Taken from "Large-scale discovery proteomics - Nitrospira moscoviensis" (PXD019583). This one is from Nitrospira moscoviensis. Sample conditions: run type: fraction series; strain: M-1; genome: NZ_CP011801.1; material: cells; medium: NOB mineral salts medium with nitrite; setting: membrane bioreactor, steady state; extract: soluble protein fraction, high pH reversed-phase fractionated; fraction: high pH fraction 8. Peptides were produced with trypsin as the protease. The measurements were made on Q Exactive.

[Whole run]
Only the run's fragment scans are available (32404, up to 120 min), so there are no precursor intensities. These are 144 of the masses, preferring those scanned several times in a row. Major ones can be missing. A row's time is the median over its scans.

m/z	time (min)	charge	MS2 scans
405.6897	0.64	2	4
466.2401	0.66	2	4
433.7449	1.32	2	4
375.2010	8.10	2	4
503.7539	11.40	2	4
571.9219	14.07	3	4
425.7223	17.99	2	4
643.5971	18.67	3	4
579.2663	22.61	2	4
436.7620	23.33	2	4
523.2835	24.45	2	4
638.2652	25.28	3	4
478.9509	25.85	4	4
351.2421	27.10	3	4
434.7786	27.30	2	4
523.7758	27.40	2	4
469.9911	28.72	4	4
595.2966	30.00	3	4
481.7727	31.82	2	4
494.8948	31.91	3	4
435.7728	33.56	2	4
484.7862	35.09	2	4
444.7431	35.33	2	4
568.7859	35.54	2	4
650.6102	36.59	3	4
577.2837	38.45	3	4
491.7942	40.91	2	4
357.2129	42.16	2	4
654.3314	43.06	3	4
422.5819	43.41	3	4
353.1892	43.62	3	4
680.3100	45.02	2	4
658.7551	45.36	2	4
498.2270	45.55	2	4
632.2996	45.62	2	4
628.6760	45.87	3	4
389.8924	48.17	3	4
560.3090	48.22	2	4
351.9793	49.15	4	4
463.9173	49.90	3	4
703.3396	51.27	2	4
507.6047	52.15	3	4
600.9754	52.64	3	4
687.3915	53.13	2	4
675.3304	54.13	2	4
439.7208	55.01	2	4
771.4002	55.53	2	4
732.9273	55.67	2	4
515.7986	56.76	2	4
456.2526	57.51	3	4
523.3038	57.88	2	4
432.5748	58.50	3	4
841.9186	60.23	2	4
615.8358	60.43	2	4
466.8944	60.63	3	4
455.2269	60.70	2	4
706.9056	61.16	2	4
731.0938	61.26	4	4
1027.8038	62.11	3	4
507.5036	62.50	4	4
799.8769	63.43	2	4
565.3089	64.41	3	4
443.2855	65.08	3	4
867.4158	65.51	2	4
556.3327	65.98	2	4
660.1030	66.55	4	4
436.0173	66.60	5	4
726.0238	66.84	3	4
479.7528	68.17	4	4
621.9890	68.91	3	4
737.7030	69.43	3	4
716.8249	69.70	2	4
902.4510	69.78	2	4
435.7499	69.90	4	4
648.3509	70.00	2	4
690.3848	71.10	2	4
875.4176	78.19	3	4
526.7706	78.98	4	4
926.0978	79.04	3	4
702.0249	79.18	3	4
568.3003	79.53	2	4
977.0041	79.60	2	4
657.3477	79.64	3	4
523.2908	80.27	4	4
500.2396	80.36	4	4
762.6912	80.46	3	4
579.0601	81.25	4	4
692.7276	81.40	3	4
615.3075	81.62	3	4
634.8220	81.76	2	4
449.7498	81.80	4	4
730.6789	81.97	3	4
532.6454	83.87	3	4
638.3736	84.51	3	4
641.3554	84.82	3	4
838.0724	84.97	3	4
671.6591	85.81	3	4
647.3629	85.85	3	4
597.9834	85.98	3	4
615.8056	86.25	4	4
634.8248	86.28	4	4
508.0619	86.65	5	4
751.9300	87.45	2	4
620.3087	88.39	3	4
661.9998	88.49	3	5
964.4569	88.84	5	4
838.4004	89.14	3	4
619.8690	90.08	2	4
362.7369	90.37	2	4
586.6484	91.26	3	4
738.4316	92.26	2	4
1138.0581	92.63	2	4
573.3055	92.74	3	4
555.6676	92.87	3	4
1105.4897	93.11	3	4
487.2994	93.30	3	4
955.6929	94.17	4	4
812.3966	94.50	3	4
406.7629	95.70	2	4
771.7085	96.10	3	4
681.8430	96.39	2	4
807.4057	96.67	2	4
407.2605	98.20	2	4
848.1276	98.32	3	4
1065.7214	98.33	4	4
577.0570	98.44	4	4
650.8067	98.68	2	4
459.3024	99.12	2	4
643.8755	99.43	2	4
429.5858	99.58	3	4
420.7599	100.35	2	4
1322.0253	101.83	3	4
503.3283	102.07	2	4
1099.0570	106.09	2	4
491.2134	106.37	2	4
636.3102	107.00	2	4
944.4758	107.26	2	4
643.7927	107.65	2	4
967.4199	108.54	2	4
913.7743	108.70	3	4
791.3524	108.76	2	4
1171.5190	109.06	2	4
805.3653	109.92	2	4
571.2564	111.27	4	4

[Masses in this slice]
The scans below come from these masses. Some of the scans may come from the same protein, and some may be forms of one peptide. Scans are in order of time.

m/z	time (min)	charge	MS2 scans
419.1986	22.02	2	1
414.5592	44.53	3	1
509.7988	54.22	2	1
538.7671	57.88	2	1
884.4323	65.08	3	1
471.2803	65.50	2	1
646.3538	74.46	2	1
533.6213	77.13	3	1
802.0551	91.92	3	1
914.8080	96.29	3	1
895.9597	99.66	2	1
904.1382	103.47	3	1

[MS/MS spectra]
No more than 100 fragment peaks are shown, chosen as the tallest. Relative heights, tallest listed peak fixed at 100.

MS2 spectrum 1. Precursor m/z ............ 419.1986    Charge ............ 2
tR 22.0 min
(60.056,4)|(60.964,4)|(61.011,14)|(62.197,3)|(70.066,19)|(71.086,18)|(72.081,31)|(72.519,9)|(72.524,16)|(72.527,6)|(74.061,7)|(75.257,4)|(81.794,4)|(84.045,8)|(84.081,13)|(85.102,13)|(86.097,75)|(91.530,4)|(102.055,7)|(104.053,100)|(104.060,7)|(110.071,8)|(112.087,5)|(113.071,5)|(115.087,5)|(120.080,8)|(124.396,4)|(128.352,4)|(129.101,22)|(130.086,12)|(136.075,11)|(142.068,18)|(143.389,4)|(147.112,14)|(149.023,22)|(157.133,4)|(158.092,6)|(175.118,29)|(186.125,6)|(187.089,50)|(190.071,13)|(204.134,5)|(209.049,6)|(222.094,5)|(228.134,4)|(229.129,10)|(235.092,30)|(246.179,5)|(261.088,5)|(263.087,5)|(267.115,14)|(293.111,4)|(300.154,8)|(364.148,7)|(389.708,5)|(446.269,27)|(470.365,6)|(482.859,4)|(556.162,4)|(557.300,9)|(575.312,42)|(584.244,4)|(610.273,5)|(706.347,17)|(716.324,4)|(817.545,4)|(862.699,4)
Best match: MMESIAR [0.98]
Protein: DNA polymerase I (polA, A0A0K2GIU7)
Fragment matches:
175.118,y1+
446.269,y4+
575.312,y5+
706.347,y6+
263.087,b2+
158.092,y1-NH3+
229.129,y2-NH3+
557.300,y5-H2O+
235.092,a2+
261.088,internal-ME
84.045,imm(E-H2O)
86.097,imm(L/I)
102.055,imm(E)
104.053,imm(M)
112.087,imm(R-NH3)

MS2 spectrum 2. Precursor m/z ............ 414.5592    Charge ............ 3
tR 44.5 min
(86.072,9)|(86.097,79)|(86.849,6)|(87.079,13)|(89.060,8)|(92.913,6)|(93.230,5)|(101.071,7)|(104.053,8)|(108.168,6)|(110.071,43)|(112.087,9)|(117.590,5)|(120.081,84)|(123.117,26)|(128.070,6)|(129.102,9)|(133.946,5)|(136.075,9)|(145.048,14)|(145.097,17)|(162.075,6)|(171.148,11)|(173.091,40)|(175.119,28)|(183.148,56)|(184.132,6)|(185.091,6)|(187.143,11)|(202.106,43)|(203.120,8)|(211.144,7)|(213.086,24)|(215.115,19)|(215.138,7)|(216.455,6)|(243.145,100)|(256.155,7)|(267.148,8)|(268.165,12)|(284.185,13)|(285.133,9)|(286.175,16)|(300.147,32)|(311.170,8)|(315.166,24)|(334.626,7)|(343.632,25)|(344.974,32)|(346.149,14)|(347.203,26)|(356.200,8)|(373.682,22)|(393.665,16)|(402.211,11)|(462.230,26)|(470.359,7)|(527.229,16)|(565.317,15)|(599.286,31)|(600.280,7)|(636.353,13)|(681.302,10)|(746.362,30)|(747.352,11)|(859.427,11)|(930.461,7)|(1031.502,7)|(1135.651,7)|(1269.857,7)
Best match: PITALFHDATR [0.99]
Protein: DNA polymerase I (polA, A0A0K2GIU7)
Fragment matches:
175.119,y1+
347.203,y3+
462.230,y4+
599.286,y5+
300.147,y5++
746.362,y6+
373.682,y6++
211.144,b2+
183.148,a2+
268.165,internal-ITA-H2O
286.175,internal-ITA
86.097,imm(L/I)
110.071,imm(H)
112.087,imm(R-NH3)
120.081,imm(F)

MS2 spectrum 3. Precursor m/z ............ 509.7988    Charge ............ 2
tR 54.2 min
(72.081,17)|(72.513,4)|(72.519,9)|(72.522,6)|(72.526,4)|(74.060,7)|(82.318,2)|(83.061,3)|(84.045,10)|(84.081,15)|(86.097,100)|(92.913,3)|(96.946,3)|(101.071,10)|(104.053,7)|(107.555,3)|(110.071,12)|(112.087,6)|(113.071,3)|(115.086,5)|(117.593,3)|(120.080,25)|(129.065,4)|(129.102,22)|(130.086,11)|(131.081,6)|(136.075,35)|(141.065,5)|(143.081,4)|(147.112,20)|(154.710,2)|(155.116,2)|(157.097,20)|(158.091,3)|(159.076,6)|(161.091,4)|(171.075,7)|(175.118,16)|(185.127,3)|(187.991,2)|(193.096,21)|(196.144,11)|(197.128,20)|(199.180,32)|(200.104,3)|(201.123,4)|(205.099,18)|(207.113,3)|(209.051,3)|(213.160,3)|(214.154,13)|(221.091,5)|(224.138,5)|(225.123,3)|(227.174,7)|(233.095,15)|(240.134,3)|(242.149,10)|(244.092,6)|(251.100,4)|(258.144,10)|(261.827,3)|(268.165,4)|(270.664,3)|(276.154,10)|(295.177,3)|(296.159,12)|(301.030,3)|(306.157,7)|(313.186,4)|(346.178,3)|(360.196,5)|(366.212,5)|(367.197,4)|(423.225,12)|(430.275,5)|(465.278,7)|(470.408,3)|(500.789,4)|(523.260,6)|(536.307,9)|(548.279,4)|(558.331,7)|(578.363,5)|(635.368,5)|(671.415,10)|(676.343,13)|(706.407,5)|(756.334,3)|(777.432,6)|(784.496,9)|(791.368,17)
Best match: QLAAVLFEK [0.99]
Protein: DNA polymerase I (polA, A0A0K2GIU7)
Fragment matches:
147.112,y1+
276.154,y2+
423.225,y3+
536.307,y4+
635.368,y5+
706.407,y6+
242.149,b2+
313.186,b3+
129.102,y1-H2O+
130.086,y1-NH3+
258.144,y2-H2O+
224.138,b2-H2O+
225.123,b2-NH3+
295.177,b3-H2O+
296.159,b3-NH3+
366.212,b4-H2O+
367.197,b4-NH3+
465.278,b5-H2O+
578.363,b6-H2O+
101.071,a1+
214.154,a2+
500.789,precursor-H2O++
72.081,imm(V)
84.045,imm(E-H2O)
84.081,imm(K-NH3)
86.097,imm(L/I)
120.080,imm(F)
Apparently also in the isolation window: TMLLQAIAR, charge 2, m/z 508.80; its peaks: y1+ 175.118, b2+ 233.095, b3+ 346.178, y4+ 430.275, y5+ 558.331, y6+ 671.415, y7+ 784.496

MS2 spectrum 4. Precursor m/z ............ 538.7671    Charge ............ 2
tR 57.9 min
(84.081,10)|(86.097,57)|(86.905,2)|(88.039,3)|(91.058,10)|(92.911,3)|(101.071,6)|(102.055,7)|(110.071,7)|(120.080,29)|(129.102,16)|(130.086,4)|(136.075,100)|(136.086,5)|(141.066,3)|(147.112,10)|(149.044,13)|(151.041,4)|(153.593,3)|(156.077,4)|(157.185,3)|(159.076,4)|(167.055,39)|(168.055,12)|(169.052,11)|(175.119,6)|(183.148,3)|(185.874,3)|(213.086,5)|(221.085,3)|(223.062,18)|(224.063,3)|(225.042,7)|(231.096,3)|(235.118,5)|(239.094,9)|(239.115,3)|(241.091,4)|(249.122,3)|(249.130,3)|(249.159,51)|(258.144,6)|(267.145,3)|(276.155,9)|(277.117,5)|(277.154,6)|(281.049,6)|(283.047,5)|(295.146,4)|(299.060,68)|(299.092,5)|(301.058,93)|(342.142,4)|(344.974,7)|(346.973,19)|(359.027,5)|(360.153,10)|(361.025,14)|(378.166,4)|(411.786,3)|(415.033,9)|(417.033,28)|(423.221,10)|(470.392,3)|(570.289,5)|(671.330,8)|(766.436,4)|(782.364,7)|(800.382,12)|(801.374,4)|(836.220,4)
Best match: YIETFFEK [0.99]
Protein: DNA polymerase I (polA, A0A0K2GIU7)
Fragment matches:
147.112,y1+
276.155,y2+
423.221,y3+
570.289,y4+
671.330,y5+
800.382,y6+
277.154,b2+
801.374,b6+
129.102,y1-H2O+
130.086,y1-NH3+
258.144,y2-H2O+
782.364,y6-H2O+
249.159,a2+
360.153,internal-ETF-H2O
378.166,internal-ETF
84.081,imm(K-NH3)
86.097,imm(L/I)
102.055,imm(E)
120.080,imm(F)
136.075,imm(Y)

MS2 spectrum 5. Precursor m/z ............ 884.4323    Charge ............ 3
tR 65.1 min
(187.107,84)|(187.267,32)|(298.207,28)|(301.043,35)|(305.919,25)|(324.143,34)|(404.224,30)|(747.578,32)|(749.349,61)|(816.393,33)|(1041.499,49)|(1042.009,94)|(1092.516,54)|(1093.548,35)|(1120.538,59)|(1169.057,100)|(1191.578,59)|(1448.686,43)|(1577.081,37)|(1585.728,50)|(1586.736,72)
Best match: SVQPSAPQASIHDAAVETIESESAAR [0.90]
Protein: DNA polymerase I (polA, A0A0K2GIU7)
Fragment matches:
404.224,y4+
749.349,y7+
1092.516,y10+
1191.578,y11+
1448.686,y14+
1585.728,y15+
1041.499,y20++
1120.538,y22++
1169.057,y23++
187.107,b2+
1042.009,y20++ isotope
1586.736,y15+ isotope

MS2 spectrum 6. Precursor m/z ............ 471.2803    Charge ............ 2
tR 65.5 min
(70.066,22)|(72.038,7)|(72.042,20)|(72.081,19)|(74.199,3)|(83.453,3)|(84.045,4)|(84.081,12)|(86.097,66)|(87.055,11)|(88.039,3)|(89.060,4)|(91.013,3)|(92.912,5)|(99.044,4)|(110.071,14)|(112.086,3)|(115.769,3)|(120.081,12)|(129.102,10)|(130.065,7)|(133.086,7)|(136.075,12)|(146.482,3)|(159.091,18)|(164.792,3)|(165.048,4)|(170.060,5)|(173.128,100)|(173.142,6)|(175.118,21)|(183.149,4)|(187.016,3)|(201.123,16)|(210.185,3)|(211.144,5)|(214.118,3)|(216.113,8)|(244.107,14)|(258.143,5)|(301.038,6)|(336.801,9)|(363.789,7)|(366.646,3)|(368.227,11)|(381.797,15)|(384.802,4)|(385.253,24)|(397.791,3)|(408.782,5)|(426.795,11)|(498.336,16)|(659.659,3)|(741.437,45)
Best match: SLGWIPLR [0.99]
Protein: Putative Acyltransferase (NITMOv2_0358, A0A0K2G7E9)
Fragment matches:
175.118,y1+
385.253,y3+
498.336,y4+
741.437,y6+
201.123,b2+
258.143,b3+
368.227,y3-NH3+
173.128,a2+
183.149,internal-IP-CO
211.144,internal-IP
216.113,internal-GW-CO
244.107,internal-GW
70.066,imm(P)
86.097,imm(L/I)
112.086,imm(R-NH3)
159.091,imm(W)

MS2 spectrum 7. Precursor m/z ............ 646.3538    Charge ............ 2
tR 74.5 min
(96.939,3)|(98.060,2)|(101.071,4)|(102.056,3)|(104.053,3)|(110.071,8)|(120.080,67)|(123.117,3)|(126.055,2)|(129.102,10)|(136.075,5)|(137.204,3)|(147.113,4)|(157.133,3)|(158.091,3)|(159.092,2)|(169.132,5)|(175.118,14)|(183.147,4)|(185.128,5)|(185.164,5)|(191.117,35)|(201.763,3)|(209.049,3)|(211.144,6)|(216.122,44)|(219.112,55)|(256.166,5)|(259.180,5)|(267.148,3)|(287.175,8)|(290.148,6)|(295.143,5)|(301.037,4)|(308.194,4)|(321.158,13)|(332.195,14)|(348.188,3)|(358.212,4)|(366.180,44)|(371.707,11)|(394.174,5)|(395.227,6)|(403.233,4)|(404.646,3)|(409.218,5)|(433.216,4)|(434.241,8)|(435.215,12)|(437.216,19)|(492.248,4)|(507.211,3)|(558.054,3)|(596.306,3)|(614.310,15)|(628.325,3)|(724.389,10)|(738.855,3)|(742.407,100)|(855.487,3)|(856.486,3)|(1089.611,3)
Best match: AFFALPPLSNSK [0.99]
Protein: DNA polymerase I (polA, A0A0K2GIU7)
Fragment matches:
147.113,y1+
348.188,y3+
435.215,y4+
742.407,y7+
371.707,y7++
855.487,y8+
219.112,b2+
366.180,b3+
437.216,b4+
129.102,y1-H2O+
628.325,y6-NH3+
724.389,y7-H2O+
191.117,a2+
409.218,a4+
157.133,internal-AL-CO
183.147,internal-LP-CO
185.128,internal-AL
211.144,internal-LP
267.148,internal-FF-CO
295.143,internal-FF
308.194,internal-LPP
332.195,internal-FAL
395.227,internal-PPLS
120.080,imm(F)
856.486,y8+ isotope

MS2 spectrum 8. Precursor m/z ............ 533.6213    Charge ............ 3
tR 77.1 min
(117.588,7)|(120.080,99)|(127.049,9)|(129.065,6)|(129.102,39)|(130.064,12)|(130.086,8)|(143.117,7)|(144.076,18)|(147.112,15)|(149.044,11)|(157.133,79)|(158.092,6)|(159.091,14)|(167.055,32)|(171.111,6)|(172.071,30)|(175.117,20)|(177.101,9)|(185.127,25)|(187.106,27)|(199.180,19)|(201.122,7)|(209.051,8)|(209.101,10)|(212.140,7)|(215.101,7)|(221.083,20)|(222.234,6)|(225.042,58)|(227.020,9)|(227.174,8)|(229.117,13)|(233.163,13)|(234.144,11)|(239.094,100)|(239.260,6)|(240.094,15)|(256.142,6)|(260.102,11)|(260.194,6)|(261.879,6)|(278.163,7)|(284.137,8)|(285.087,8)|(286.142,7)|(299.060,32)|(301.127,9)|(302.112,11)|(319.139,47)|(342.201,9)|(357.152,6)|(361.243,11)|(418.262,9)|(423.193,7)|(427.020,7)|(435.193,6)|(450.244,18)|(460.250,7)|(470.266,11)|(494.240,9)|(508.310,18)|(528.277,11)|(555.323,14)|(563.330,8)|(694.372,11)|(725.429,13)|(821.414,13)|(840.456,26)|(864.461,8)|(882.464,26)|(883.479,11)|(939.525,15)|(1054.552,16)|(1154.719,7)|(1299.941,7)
Best match: NGFLLDVDGLHALSK [0.99]
Protein: DNA polymerase I (polA, A0A0K2GIU7)
Fragment matches:
147.112,y1+
234.144,y2+
418.262,y4+
555.323,y5+
278.163,y5++
725.429,y7+
840.456,y8+
939.525,y9+
470.266,y9++
1054.552,y10+
172.071,b2+
319.139,b3+
129.102,y1-H2O+
130.086,y1-NH3+
201.122,y4-NH3++
301.127,b3-H2O+
302.112,b3-NH3+
528.277,b5-NH3+
144.076,a2+
286.142,internal-DGL
342.201,internal-LLD
120.080,imm(F)

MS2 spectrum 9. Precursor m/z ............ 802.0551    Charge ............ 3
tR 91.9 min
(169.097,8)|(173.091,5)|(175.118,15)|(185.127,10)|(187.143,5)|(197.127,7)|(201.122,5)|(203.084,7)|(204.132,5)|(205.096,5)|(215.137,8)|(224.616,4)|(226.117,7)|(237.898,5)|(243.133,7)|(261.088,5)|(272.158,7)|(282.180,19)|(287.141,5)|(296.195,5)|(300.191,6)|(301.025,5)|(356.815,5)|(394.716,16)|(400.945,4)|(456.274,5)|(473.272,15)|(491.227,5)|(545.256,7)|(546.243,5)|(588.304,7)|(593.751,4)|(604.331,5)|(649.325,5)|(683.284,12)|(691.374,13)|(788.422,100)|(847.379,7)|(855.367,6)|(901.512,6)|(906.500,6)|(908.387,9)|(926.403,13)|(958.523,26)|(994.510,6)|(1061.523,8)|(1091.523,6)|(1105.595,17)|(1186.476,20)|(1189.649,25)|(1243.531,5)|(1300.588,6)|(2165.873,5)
Best match: GEDIHMATAMEIFGLPSSQITR [0.99]
Protein: DNA polymerase I (polA, A0A0K2GIU7)
Fragment matches:
175.118,y1+
604.331,y5+
691.374,y6+
788.422,y7+
394.716,y7++
901.512,y8+
958.523,y9+
1105.595,y10+
683.284,b6+
855.367,b8+
926.403,b9+
1186.476,b11+
593.751,b11++
908.387,b9-H2O+
173.091,internal-AT
187.143,internal-IT-CO
197.127,internal-IT-H2O
203.084,internal-MA
205.096,internal-FG
215.137,internal-IT
243.133,internal-EI
261.088,internal-ME

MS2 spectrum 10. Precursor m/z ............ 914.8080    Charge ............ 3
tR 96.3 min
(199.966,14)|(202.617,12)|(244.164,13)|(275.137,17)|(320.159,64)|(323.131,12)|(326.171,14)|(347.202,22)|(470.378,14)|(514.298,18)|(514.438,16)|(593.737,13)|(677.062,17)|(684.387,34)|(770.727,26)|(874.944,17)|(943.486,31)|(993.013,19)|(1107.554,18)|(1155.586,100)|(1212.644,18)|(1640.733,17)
Best match: TAFIPLDVHGYMRPITALFHDATR [0.90]
Protein: DNA polymerase I (polA, A0A0K2GIU7)
Fragment matches:
347.202,y3+
874.944,y15++
993.013,y17++
1155.586,y20++
320.159,b3+
326.171,internal-PLD

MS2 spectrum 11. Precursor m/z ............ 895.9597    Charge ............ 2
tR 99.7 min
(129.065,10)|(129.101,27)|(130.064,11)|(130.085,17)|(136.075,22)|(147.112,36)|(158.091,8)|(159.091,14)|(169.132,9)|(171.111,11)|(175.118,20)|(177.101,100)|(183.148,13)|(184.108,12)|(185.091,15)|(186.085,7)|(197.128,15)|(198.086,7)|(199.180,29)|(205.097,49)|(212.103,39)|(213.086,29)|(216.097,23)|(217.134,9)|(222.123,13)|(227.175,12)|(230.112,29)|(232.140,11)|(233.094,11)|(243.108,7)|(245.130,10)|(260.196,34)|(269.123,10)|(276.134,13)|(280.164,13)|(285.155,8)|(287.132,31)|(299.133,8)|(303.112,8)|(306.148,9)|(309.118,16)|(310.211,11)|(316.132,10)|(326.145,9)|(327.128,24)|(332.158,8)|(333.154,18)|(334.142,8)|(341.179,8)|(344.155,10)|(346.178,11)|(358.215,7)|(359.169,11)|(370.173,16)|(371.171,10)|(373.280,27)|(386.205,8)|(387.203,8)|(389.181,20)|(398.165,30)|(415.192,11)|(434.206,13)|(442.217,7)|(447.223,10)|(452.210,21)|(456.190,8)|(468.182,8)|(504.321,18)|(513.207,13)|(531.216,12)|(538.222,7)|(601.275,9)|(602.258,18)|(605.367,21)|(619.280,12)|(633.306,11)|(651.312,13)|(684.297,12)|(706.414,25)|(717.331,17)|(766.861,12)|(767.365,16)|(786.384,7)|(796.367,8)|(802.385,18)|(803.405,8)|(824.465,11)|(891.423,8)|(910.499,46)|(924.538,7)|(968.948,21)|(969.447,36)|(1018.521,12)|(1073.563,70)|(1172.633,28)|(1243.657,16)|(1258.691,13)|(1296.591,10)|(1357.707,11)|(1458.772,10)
Best match: GFQTNAVYGFTTMLLK [0.99]
Protein: DNA polymerase I (polA, A0A0K2GIU7)
Fragment matches:
147.112,y1+
260.196,y2+
373.280,y3+
504.321,y4+
605.367,y5+
706.414,y6+
910.499,y8+
1073.563,y9+
1172.633,y10+
1243.657,y11+
1357.707,y12+
1458.772,y13+
205.097,b2+
333.154,b3+
434.206,b4+
619.280,b6+
129.101,y1-H2O+
130.085,y1-NH3+
316.132,b3-NH3+
531.216,b5-NH3+
601.275,b6-H2O+
602.258,b6-NH3+
177.101,a2+
269.123,internal-TNA-H2O
285.155,internal-NAV
287.132,internal-TNA
326.145,internal-QTN-H2O
334.142,internal-TTM
344.155,internal-QTN
346.178,internal-TML
358.215,internal-MLL
386.205,internal-TNAV
415.192,internal-QTNA
447.223,internal-TTML
136.075,imm(Y)

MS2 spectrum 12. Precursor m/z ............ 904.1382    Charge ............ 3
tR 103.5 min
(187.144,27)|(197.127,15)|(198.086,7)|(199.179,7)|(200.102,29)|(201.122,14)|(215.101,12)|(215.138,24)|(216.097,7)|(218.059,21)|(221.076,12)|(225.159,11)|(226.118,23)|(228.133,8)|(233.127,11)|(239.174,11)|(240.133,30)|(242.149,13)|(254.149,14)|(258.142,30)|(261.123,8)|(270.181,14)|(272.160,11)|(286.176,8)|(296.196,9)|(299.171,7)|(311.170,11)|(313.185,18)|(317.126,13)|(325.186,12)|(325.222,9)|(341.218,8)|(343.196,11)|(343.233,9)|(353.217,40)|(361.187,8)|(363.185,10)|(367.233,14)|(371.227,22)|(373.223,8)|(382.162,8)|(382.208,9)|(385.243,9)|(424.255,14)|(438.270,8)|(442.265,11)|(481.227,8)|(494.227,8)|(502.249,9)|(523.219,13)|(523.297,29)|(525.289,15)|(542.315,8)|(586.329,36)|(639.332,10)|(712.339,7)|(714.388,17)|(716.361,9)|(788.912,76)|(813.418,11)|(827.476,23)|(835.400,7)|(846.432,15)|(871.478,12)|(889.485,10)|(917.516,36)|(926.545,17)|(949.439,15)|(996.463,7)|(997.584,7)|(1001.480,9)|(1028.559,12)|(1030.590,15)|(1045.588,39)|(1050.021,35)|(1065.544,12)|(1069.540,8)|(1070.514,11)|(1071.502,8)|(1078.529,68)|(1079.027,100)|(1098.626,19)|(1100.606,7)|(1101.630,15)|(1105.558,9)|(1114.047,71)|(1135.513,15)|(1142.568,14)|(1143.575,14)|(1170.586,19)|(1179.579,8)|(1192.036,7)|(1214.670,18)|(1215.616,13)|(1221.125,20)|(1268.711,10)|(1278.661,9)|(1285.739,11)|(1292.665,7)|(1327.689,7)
Best match: IGVTLAGPYFDTMIADYLLNPNRR [0.90]
Protein: DNA polymerase I (polA, A0A0K2GIU7)
Fragment matches:
542.315,y4+
1045.588,y8+
523.297,y8++
788.912,y13++
846.432,y14++
1050.021,y17++
1078.529,y18++
1114.047,y19++
1170.586,y20++
1221.125,y21++
270.181,b3+
371.227,b4+
525.289,y4-NH3+
639.332,y5-NH3+
1028.559,y8-NH3+
1143.575,y9-NH3+
353.217,b4-H2O+
343.233,a4+
226.118,internal-AGP
240.133,internal-GVT-H2O
242.149,internal-LAG
258.142,internal-GVT
286.176,internal-TLA
325.186,internal-LNP
341.218,internal-LLN
343.196,internal-TLAG
385.243,internal-VTLA
438.270,internal-LLNP
523.219,internal-PYFD
1079.027,y18++ isotope

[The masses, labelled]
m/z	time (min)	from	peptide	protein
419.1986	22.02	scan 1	MMESIAR	polA
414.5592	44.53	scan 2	PITALFHDATR	polA
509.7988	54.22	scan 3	QLAAVLFEK	polA
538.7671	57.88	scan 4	YIETFFEK	polA
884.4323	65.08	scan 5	SVQPSAPQASIHDAAVETIESESAAR	polA
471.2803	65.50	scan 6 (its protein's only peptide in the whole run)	SLGWIPLR	Putative Acyltransferase (A0A0K2G7E9) (rests on one peptide)
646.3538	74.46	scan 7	AFFALPPLSNSK	polA
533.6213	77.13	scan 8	NGFLLDVDGLHALSK	polA
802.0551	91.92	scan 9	GEDIHMATAMEIFGLPSSQITR	polA
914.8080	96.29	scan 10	TAFIPLDVHGYMRPITALFHDATR	polA
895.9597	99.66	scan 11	GFQTNAVYGFTTMLLK	polA
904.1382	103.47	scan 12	IGVTLAGPYFDTMIADYLLNPNRR	polA

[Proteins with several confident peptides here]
- Scans 1, 2, 3, 4, 5, 7, 8, 9, 10, 11 and 12: 11 peptides of DNA polymerase I (polA, A0A0K2GIU7). These scans cover residues 16-43, 279-304, 343-366, 383-406, 490-504, 513-519, 532-540, 676-697 and 733-740 of its 878 residues.